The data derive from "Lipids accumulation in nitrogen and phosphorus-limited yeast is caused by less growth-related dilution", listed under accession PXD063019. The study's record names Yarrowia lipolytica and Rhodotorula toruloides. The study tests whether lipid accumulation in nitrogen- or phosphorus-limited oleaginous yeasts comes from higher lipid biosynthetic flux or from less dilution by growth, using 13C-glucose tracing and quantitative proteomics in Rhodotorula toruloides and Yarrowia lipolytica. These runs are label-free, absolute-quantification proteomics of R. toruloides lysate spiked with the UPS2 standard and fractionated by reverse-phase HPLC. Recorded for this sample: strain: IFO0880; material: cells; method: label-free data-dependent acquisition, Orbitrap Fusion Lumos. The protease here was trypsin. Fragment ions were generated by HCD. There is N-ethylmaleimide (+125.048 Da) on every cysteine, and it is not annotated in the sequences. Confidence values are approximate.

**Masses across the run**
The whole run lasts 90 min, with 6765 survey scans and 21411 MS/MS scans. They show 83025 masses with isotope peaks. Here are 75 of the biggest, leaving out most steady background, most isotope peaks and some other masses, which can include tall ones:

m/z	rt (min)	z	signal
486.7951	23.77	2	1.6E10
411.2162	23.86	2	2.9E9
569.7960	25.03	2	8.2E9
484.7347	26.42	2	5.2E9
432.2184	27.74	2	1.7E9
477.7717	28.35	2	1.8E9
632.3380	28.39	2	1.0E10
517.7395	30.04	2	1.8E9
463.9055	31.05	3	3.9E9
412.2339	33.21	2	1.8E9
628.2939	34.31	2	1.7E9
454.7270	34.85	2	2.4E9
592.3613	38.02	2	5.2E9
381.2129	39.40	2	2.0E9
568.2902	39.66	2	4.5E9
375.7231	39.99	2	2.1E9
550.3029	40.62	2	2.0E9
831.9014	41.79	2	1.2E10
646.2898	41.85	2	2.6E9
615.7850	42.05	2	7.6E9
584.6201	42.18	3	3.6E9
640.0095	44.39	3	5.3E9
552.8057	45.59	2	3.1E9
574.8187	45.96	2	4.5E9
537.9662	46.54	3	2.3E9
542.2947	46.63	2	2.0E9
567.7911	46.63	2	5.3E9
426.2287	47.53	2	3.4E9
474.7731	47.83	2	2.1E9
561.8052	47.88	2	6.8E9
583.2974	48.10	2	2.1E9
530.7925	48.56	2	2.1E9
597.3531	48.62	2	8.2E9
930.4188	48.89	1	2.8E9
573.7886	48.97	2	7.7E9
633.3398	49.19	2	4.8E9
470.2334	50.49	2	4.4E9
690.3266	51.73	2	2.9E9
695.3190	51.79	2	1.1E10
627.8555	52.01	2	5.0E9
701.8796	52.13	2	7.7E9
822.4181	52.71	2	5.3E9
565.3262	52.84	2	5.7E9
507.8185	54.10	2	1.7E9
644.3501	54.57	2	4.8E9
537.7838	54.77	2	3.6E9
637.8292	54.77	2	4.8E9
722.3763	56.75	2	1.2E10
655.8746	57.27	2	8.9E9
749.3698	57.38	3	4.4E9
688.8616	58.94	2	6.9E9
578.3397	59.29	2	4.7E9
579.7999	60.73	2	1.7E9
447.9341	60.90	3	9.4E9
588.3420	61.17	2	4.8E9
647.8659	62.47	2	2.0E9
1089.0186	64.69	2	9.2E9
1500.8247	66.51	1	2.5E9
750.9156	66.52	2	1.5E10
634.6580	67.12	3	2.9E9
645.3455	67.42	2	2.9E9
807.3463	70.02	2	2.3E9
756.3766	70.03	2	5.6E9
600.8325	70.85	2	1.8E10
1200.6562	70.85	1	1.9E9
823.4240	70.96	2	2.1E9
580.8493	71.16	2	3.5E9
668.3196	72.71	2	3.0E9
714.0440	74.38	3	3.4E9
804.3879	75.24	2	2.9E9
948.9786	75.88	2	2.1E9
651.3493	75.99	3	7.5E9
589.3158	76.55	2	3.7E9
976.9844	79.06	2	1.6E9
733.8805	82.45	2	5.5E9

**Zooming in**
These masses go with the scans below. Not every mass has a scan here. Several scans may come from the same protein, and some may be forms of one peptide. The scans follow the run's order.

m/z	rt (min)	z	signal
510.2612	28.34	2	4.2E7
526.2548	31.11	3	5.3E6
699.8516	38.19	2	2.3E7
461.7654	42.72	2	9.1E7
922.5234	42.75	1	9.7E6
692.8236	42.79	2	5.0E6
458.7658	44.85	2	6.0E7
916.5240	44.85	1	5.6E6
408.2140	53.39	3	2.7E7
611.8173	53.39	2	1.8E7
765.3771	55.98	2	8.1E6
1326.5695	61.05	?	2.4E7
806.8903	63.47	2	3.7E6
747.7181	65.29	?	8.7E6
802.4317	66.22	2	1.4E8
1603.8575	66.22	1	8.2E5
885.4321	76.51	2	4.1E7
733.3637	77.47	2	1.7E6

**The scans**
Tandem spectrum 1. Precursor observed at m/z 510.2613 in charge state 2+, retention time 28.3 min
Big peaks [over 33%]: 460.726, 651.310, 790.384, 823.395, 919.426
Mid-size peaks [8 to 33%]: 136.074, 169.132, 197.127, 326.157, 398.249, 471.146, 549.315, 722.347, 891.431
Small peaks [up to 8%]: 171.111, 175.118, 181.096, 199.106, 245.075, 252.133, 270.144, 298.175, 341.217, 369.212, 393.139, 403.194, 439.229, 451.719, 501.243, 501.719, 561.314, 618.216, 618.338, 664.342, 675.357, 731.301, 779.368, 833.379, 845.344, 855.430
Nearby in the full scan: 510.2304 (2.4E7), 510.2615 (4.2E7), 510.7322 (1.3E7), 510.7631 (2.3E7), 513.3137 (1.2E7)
Annotation: 175.12 (y1 +R) | 439.23 (y3 +TY) | 651.31 (y5 +PD) | 326.16 (y5²⁺) | 722.35 (y6 +A) | 823.40 (y7 +T) | 460.73 (y8²⁺ +P) | 197.13 (b2 +VP) | 298.18 (b3 +T) | 369.21 (b4 +A) | 403.19 (y7-H2O²⁺) | 451.72 (y8-H2O²⁺) | 169.13 (a2) | 341.22 (a4) | 171.11 (int PT-CO) | 181.10 (int PT-H2O) | 199.11 (int PT) | 252.13 (int PTA-H2O) | 270.14 (int PTA) | 136.07 (imm(Y))
First choice: VPTAPDTYR - firm, 99%
Source protein: Uncharacterized protein (Rt10032_c08g3411, A0A511KIW8)

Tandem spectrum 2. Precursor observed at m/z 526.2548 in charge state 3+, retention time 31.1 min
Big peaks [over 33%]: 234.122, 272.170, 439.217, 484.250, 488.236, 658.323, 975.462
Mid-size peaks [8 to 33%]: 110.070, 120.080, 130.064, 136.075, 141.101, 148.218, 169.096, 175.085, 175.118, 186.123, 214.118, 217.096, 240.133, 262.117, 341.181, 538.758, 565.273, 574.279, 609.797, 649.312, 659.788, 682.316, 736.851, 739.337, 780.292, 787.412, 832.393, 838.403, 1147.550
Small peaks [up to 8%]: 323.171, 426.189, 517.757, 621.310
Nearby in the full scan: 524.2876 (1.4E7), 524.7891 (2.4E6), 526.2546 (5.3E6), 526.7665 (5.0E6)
Annotation: 175.12 (y1 +R) | 484.25 (y4 +PPD) | 621.31 (y5 +H) | 975.46 (y8 +PEQ) | 488.24 (y8²⁺) | 538.76 (y9²⁺ +T) | 1147.55 (y10 +A) | 574.28 (y10²⁺) | 609.80 (y11²⁺ +A) | 658.32 (y12²⁺ +P) | 439.22 (y12³⁺) | 262.12 (b2 +NF) | 565.27 (y10-H2O²⁺) | 649.31 (y12-H2O²⁺) | 682.32 (b7-NH3) | 234.12 (a2) | 141.10 (int PA-CO) | 169.10 (int PA) | 240.13 (int PAA) | 341.18 (int PAAT) | 110.07 (imm(H)) | 120.08 (imm(F))
First choice: NFPAATPEQHPPDR - firm, 99%
Source protein: BY PROTMAP: gi|472586955|gb|EMS24454.1| ARID/BRIGHT DNA-binding domain containing protein [Rhodosporidium toruloides NP11] gi|647394861|emb|CDR36095.1| RHTO0S01e14158g1_1 [Rhodosporidium toruloides] (FGENESH: predicted gene_9.145, A0A0K3CJ18)

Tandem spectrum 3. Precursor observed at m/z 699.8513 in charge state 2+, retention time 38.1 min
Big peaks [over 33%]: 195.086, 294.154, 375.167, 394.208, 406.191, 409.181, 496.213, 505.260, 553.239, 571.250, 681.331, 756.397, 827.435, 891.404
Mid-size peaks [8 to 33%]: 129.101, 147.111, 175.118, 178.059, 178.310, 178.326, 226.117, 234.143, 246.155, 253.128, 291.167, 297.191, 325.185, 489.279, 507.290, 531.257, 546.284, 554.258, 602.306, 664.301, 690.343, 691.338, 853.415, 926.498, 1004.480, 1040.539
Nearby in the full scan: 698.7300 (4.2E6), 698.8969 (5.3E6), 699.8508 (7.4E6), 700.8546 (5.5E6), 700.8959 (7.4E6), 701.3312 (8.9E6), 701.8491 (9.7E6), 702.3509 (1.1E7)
Annotation: 175.12 (y1 +R) | 246.16 (y2 +A) | 756.40 (y8) | 827.44 (y9 +A) | 926.50 (y10 +V) | 1040.54 (y11 +N) | 554.26 (b6-H2O) | 691.34 (precursor-NH3²⁺)
First choice: EASANVAGGLAPDAR - good, 90%
Source protein: Endoplasmic reticulum transmembrane protein (Rt10032_c22g6548, A0A511KQA1)

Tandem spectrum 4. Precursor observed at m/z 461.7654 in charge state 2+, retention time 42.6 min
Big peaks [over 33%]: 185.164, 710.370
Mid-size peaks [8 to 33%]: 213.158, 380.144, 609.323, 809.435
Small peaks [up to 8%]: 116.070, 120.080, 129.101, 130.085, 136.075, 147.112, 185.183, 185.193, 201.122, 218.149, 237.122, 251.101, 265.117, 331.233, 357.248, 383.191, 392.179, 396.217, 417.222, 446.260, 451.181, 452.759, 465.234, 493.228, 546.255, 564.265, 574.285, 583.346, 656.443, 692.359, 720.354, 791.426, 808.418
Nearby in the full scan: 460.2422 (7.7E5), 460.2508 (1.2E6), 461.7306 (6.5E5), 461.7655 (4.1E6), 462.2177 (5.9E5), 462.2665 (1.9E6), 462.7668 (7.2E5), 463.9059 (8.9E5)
Annotation: 147.11 (y1 +K) | 218.15 (y2 +A) | 331.23 (y3 +L) | 446.26 (y4 +D) | 609.32 (y5 +Y) | 710.37 (y6 +T) | 809.44 (y7 +V) | 213.16 (b2 +LV) | 129.10 (y1-H2O) | 130.09 (y1-NH3) | 201.12 (y2-NH3) | 692.36 (y6-H2O) | 791.43 (y7-H2O) | 396.22 (y7-H2O²⁺) | 574.29 (b5-H2O) | 185.16 (a2) | 452.76 (precursor-H2O²⁺) | 237.12 (int TY-CO) | 265.12 (int TY) | 380.14 (int TYD) | 392.18 (int YDL) | 493.23 (int TYDL) | 136.08 (imm(Y))
First choice: LVTYDLAK - firm, 99%
Source protein: Prolyl endopeptidase (AAT19DRAFT_14232, A0A2T0AB22)

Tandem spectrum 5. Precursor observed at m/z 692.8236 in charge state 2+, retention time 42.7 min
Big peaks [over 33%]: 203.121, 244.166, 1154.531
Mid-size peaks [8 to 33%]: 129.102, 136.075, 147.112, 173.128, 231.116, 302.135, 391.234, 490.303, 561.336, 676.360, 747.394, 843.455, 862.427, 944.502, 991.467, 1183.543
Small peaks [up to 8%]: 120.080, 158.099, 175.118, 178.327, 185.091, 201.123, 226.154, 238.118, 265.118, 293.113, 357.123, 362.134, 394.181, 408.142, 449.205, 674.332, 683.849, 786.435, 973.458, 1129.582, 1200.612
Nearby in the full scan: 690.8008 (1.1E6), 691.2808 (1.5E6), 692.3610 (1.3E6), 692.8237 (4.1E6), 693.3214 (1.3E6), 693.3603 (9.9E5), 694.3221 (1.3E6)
Annotation: 175.12 (y1 +R) | 561.34 (y5) | 676.36 (y6 +D) | 747.39 (y7 +A) | 862.43 (y8 +D) | 991.47 (y9 +E) | 1154.53 (y10 +Y) | 231.12 (b2 +MV) | 394.18 (b3 +Y) | 973.46 (y9-H2O) | 203.12 (a2) | 173.13 (int VT-CO) | 201.12 (int VT) | 265.12 (int YE-CO) | 293.11 (int YE) | 302.14 (int DSV) | 408.14 (int YED) | 136.08 (imm(Y))
First choice: MVYEDADSVTVR - firm, 99%
Source protein: Beta-lactamase/transpeptidase-like protein (AAT19DRAFT_13295, A0A2T0AE53)

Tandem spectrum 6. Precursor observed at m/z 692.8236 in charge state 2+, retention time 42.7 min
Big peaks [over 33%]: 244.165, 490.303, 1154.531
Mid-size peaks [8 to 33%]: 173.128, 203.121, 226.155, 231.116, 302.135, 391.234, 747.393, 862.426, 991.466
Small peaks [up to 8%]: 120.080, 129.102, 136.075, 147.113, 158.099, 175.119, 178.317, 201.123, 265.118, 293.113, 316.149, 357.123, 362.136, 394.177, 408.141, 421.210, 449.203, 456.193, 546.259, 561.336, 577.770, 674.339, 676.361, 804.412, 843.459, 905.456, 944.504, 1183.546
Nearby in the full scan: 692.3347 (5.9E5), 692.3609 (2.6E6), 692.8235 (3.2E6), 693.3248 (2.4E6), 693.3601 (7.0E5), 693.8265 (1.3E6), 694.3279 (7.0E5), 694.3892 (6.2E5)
Same precursor as scan 5 and at about the same time. Recurring here: that scan's b3, y1, y5, y6, y7, y8, y9 and y10.
Annotation: 175.12 (y1 +R) | 561.34 (y5) | 676.36 (y6 +D) | 747.39 (y7 +A) | 862.43 (y8 +D) | 991.47 (y9 +E) | 1154.53 (y10 +Y) | 577.77 (y10²⁺) | 231.12 (b2 +MV) | 394.18 (b3 +Y) | 203.12 (a2) | 302.14 (int DSV) | 408.14 (int YED) | 136.08 (imm(Y))
First choice: MVYEDADSVTVR - firm, 99%
Source protein: Beta-lactamase/transpeptidase-like protein (AAT19DRAFT_13295, A0A2T0AE53)

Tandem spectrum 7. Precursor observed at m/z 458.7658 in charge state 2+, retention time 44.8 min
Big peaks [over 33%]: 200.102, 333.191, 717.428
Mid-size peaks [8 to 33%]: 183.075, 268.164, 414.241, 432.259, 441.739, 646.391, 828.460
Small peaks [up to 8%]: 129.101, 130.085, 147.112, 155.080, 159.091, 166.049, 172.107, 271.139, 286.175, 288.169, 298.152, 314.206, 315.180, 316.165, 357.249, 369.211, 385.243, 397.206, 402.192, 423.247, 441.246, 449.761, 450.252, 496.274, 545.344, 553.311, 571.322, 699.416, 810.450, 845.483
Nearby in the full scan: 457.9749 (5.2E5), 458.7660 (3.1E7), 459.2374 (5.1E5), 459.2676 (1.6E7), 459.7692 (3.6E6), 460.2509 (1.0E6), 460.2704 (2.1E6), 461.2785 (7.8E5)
Annotation: 147.11 (y1 +K) | 333.19 (y2 +W) | 432.26 (y3 +V) | 545.34 (y4 +L) | 646.39 (y5 +T) | 717.43 (y6 +A) | 845.48 (y7 +Q) | 423.25 (y7²⁺) | 200.10 (b2 +AQ) | 271.14 (b3 +A) | 129.10 (y1-H2O) | 130.09 (y1-NH3) | 315.18 (y2-H2O) | 316.17 (y2-NH3) | 699.42 (y6-H2O) | 828.46 (y7-NH3) | 414.24 (y7-H2O²⁺) | 183.08 (b2-NH3) | 172.11 (a2) | 449.76 (precursor-H2O²⁺) | 450.25 (precursor-NH3²⁺) | 268.16 (int ATL-H2O) | 286.18 (int ATL) | 314.21 (int TLV) | 385.24 (int ATLV) | 159.09 (imm(W))
First choice: AQATLVWK - firm, 99%
Source protein: GroES (Chaperonin 10)-like protein (AAT19DRAFT_12433, A0A2T0AG97)

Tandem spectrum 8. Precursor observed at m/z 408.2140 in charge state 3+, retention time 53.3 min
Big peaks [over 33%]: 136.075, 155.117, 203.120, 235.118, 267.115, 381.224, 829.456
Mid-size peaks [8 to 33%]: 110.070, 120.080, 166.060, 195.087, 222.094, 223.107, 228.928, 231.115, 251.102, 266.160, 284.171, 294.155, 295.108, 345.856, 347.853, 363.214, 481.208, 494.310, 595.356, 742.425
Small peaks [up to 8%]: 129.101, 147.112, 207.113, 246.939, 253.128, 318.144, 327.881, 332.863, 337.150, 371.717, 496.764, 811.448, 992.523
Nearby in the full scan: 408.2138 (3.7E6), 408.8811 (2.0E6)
Annotation: 147.11 (y1 +K) | 284.17 (y2 +H) | 381.22 (y3 +P) | 494.31 (y4 +I) | 595.36 (y5 +T) | 742.43 (y6 +F) | 371.72 (y6²⁺) | 829.46 (y7 +S) | 992.52 (y8 +Y) | 496.76 (y8²⁺) | 231.12 (b2 +VM) | 481.21 (b4 +YS) | 129.10 (y1-H2O) | 266.16 (y2-H2O) | 363.21 (y3-H2O) | 811.45 (y7-H2O) | 203.12 (a2) | 223.11 (int YS-CO) | 235.12 (int PH) | 251.10 (int YS) | 110.07 (imm(H)) | 120.08 (imm(F)) | 136.08 (imm(Y))
First choice: VMYSFTIPHK - firm, 99%
Source protein: BY PROTMAP: gi|472586646|gb|EMS24165.1| arrestin/PY protein 1 [Rhodosporidium toruloides NP11] gi|647398058|emb|CDR41665.1| RHTO0S06e03994g1_1 [Rhodosporidium toruloides] (FGENESH: predicted gene_3.343, A0A0K3CFP9)

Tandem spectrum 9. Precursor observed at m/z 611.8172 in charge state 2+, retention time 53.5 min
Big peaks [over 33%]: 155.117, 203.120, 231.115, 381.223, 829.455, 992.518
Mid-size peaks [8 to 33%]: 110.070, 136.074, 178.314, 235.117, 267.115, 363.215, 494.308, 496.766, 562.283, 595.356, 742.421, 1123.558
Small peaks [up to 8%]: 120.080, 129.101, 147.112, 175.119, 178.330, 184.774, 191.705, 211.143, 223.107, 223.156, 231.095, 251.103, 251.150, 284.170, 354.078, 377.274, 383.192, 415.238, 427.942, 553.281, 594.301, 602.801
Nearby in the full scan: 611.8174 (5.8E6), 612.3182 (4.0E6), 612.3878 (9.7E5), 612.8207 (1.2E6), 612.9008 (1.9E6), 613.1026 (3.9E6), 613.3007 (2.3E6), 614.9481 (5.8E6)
Same neutral mass as scan 8, in a different charge state and at about the same time. Shared peaks include scan 8's y2, y3, y4, y5, y6, y7, y8 and y8²⁺.
Annotation: 147.11 (y1 +K) | 284.17 (y2 +H) | 381.22 (y3 +P) | 494.31 (y4 +I) | 595.36 (y5 +T) | 742.42 (y6 +F) | 829.46 (y7 +S) | 992.52 (y8 +Y) | 496.77 (y8²⁺) | 1123.56 (y9 +M) | 562.28 (y9²⁺) | 231.12 (b2 +VM) | 129.10 (y1-H2O) | 363.22 (y3-H2O) | 553.28 (y9-H2O²⁺) | 203.12 (a2) | 211.14 (int IP) | 223.11 (int YS-CO) | 235.12 (int PH) | 251.10 (int YS) | 110.07 (imm(H)) | 120.08 (imm(F)) | 136.07 (imm(Y))
First choice: VMYSFTIPHK - firm, 99%
Source protein: BY PROTMAP: gi|472586646|gb|EMS24165.1| arrestin/PY protein 1 [Rhodosporidium toruloides NP11] gi|647398058|emb|CDR41665.1| RHTO0S06e03994g1_1 [Rhodosporidium toruloides] (FGENESH: predicted gene_3.343, A0A0K3CFP9)

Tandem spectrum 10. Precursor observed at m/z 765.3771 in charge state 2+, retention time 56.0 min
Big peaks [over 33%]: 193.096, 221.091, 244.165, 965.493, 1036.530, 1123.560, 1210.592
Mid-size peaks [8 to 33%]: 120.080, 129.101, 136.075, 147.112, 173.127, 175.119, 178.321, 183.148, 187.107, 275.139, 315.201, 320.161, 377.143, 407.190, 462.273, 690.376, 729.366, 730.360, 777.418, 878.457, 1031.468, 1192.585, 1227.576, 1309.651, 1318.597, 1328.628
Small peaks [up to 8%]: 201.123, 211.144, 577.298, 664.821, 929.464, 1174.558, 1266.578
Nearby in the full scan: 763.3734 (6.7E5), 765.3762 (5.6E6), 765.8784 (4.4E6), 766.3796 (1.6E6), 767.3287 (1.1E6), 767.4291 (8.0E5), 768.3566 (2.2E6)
Annotation: 147.11 (y1 +K) | 244.17 (y2 +P) | 315.20 (y3 +A) | 462.27 (y4 +F) | 577.30 (y5 +D) | 690.38 (y6 +L) | 777.42 (y7 +S) | 878.46 (y8 +T) | 965.49 (y9 +S) | 1036.53 (y10 +A) | 1123.56 (y11 +S) | 1210.59 (y12 +S) | 1309.65 (y13 +V) | 221.09 (b2 +GY) | 320.16 (b3 +V) | 407.19 (b4 +S) | 129.10 (y1-H2O) | 1192.59 (y12-H2O) | 193.10 (a2) | 173.13 (int SL-CO) | 187.11 (int VS) | 201.12 (int SL) | 120.08 (imm(F)) | 136.08 (imm(Y))
First choice: GYVSSASTSLDFAPK - firm, 99%
Source protein: Proteophosphoglycan ppg4 (FGENESH: predicted gene_8.253, A0A0K3CIR5)

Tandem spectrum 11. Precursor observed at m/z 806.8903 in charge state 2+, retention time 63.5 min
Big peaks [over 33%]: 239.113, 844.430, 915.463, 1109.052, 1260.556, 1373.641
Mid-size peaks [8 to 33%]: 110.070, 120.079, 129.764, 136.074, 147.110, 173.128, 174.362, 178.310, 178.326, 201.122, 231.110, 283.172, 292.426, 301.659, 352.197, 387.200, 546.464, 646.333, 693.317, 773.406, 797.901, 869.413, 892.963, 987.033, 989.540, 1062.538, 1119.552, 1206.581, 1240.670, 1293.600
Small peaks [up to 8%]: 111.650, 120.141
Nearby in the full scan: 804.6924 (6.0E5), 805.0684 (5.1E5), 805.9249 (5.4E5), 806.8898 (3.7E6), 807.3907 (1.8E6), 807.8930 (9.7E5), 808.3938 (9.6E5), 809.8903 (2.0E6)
Annotation: 646.33 (y5) | 844.43 (y7 +PT) | 915.46 (y8 +A) | 1062.54 (y9 +F) | 1119.55 (y10 +G) | 1206.58 (y11 +S) | 1293.60 (y12 +S) | 231.11 (b2-H2O) | 120.08 (imm(F))
First choice: FTASSGFAPTPWSTR - firm, 99%
Source protein: BY PROTMAP: gi|472586646|gb|EMS24165.1| arrestin/PY protein 1 [Rhodosporidium toruloides NP11] gi|647398058|emb|CDR41665.1| RHTO0S06e03994g1_1 [Rhodosporidium toruloides] (FGENESH: predicted gene_3.343, A0A0K3CFP9)

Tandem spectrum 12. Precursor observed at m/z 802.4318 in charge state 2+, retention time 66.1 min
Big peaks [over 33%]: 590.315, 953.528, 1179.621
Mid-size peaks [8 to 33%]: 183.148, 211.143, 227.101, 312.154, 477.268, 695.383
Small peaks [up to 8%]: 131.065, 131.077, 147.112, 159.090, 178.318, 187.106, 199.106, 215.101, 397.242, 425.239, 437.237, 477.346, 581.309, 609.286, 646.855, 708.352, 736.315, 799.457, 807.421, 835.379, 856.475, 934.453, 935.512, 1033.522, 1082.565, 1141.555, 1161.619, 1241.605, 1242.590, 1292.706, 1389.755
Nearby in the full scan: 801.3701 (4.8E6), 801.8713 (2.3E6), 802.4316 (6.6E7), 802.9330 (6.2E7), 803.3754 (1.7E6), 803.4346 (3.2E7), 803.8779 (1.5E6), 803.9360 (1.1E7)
Annotation: 147.11 (y1 +K) | 799.46 (y7) | 856.48 (y8 +G) | 953.53 (y9 +P) | 477.27 (y9²⁺) | 1082.57 (y10 +E) | 1179.62 (y11 +P) | 590.32 (y11²⁺) | 1292.71 (y12 +I) | 646.86 (y12²⁺) | 1389.76 (y13 +P) | 695.38 (y13²⁺) | 215.10 (b2 +DV) | 312.15 (b3 +P) | 425.24 (b4 +I) | 935.51 (y9-H2O) | 1161.62 (y11-H2O) | 581.31 (y11-H2O²⁺) | 1241.61 (b12-H2O) | 187.11 (a2) | 397.24 (a4) | 183.15 (int PI-CO) | 199.11 (int PE-CO) | 211.14 (int PI) | 227.10 (int PE) | 437.24 (int PIPE) | 609.29 (int PGPEEV)
First choice: DVPIPEPGPEEVVVK - firm, 99%
Source protein: GroES (Chaperonin 10)-like protein (AAT19DRAFT_12433, A0A2T0AG97)

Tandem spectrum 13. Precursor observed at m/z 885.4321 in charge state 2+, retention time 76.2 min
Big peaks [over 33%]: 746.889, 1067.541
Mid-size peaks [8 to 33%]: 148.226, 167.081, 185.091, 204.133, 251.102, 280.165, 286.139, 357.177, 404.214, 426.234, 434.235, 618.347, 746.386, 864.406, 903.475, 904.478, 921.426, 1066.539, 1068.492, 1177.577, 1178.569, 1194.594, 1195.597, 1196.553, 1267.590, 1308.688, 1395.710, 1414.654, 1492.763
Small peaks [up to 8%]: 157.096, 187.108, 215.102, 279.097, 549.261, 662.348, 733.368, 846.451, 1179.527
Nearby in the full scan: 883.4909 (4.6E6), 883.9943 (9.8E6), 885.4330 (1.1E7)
Annotation: 204.13 (y2 +GK) | 404.21 (y4 +AE) | 618.35 (y6 +TI) | 733.37 (y7 +D) | 846.45 (y8 +L) | 903.48 (y9 +G) | 1066.54 (y10 +Y) | 1194.59 (y11 +Q) | 746.39 (y14²⁺ +PSL) | 279.10 (b2 +DY) | 187.11 (y2-NH3) | 1177.58 (y11-NH3) | 251.10 (a2) | 426.23 (int PSLQ) | 904.48 (y9 isotope)
First choice: DYPSLQYGLDTIAEGK - firm, 99%
Source protein: GroES (Chaperonin 10)-like protein (AAT19DRAFT_12433, A0A2T0AG97)
Likely also present: DVAAFAQFGSDLDASTR, 2+, precursor 885.92. Ions: 215.10 (b2) | 286.14 (b3) | 357.18 (b4) | 434.24 (y4) | 549.26 (y5) | 662.35 (y6) | 864.41 (y8) | 921.43 (y9) | 1068.49 (y10) | 1196.55 (y11) | 1267.59 (y12) | 1414.65 (y13)

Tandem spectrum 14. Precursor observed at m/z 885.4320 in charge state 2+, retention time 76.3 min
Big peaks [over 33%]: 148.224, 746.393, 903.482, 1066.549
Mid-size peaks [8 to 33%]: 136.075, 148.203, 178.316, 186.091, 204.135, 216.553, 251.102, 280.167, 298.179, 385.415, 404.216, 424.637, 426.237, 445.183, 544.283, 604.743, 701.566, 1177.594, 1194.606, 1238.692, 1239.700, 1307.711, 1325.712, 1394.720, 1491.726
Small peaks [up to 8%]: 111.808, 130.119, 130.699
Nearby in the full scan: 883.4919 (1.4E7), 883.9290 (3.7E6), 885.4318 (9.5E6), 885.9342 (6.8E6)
Same precursor as scan 13 and at about the same time. Recurring here: scan 13's y2, y4, y9, y10, y11 and y14²⁺.
Annotation: 204.14 (y2 +GK) | 404.22 (y4 +AE) | 903.48 (y9) | 1066.55 (y10 +Y) | 1194.61 (y11 +Q) | 1394.72 (y13 +SL) | 746.39 (y14²⁺ +P) | 251.10 (a2) | 280.17 (int PSL-H2O) | 298.18 (int PSL) | 426.24 (int PSLQ) | 136.08 (imm(Y))
First choice: DYPSLQYGLDTIAEGK - good, 90%
Source protein: GroES (Chaperonin 10)-like protein (AAT19DRAFT_12433, A0A2T0AG97)

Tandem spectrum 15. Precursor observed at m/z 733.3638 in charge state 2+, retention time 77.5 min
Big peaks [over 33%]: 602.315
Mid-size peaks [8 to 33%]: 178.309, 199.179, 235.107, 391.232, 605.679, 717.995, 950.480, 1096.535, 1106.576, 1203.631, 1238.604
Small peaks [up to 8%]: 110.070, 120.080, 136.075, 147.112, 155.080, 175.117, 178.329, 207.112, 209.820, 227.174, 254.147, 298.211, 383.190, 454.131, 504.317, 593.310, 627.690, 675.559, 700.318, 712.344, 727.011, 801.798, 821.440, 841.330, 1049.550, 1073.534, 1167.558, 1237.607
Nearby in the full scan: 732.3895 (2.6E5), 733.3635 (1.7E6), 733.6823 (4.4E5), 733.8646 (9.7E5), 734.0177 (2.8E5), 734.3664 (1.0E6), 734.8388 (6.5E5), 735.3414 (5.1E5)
Annotation: 147.11 (y1 +K) | 391.23 (y3 +PF) | 504.32 (y4 +L) | 821.44 (y7 +TTD) | 950.48 (y8 +E) | 1049.55 (y9 +V) | 1106.58 (y10 +G) | 1203.63 (y11 +P) | 602.32 (y11²⁺) | 593.31 (y11-H2O²⁺) | 235.11 (a2) | 155.08 (int PG) | 254.15 (int PGV) | 383.19 (int PGVE) | 120.08 (imm(F))
First choice: DFPGVETTDLPFK - firm, 99%
Source protein: DUF500-domain containing protein (AAT19DRAFT_11708, A0A2S9ZWD1)

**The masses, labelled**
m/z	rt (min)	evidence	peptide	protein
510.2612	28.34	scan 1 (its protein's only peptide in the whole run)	VPTAPDTYR	Uncharacterized protein (A0A511KIW8) (rests on one peptide)
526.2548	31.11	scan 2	NFPAATPEQHPPDR	BY PROTMAP: gi|472586955|gb|EMS24454.1| ARID/BRIGHT DNA-binding domain containing protein [Rhodosporidium toruloides NP11] gi|647394861|emb|CDR36095.1| RHTO0S01e14158g1_1 [Rhodosporidium toruloides] (A0A0K3CJ18)
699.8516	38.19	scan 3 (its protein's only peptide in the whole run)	EASANVAGGLAPDAR	Endoplasmic reticulum transmembrane protein (A0A511KQA1) (rests on one peptide)
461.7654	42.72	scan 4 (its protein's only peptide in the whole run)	LVTYDLAK	Prolyl endopeptidase (A0A2T0AB22) (rests on one peptide)
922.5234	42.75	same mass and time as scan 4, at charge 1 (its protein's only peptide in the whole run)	LVTYDLAK	Prolyl endopeptidase (A0A2T0AB22) (rests on one peptide)
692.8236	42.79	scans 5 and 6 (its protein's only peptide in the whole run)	MVYEDADSVTVR	Beta-lactamase/transpeptidase-like protein (A0A2T0AE53) (rests on one peptide)
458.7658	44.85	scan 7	AQATLVWK	GroES (Chaperonin 10)-like protein (A0A2T0AG97)
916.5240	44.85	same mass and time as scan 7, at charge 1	AQATLVWK	GroES (Chaperonin 10)-like protein (A0A2T0AG97)
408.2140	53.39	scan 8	VMYSFTIPHK	BY PROTMAP: gi|472586646|gb|EMS24165.1| arrestin/PY protein 1 [Rhodosporidium toruloides NP11] gi|647398058|emb|CDR41665.1| RHTO0S06e03994g1_1 [Rhodosporidium toruloides] (A0A0K3CFP9)
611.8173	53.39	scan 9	VMYSFTIPHK	BY PROTMAP: gi|472586646|gb|EMS24165.1| arrestin/PY protein 1 [Rhodosporidium toruloides NP11] gi|647398058|emb|CDR41665.1| RHTO0S06e03994g1_1 [Rhodosporidium toruloides] (A0A0K3CFP9)
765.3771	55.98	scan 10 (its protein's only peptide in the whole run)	GYVSSASTSLDFAPK	Proteophosphoglycan ppg4 (A0A0K3CIR5) (rests on one peptide)
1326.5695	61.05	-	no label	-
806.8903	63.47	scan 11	FTASSGFAPTPWSTR	BY PROTMAP: gi|472586646|gb|EMS24165.1| arrestin/PY protein 1 [Rhodosporidium toruloides NP11] gi|647398058|emb|CDR41665.1| RHTO0S06e03994g1_1 [Rhodosporidium toruloides] (A0A0K3CFP9)
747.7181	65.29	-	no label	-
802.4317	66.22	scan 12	DVPIPEPGPEEVVVK	GroES (Chaperonin 10)-like protein (A0A2T0AG97)
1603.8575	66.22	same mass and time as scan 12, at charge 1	DVPIPEPGPEEVVVK	GroES (Chaperonin 10)-like protein (A0A2T0AG97)
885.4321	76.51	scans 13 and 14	DYPSLQYGLDTIAEGK	GroES (Chaperonin 10)-like protein (A0A2T0AG97)
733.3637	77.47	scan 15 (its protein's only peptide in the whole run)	DFPGVETTDLPFK	DUF500-domain containing protein (A0A2S9ZWD1) (rests on one peptide)

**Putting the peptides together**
- Scans 7, 12, 13 and 14: 3 peptides of GroES (Chaperonin 10)-like protein (AAT19DRAFT_12433, A0A2T0AG97). These scans cover residues 17-31, 100-107 and 210-225 of its 346 residues.
- Scans 8, 9 and 11: 2 peptides of BY PROTMAP: gi|472586646|gb|EMS24165.1| arrestin/PY protein 1 [Rhodosporidium toruloides NP11] gi|647398058|emb|CDR41665.1| RHTO0S06e03994g1_1 [Rhodosporidium toruloides] (FGENESH: predicted gene_3.343, A0A0K3CFP9). These scans cover residues 184-193 and 467-481 of its 915 residues.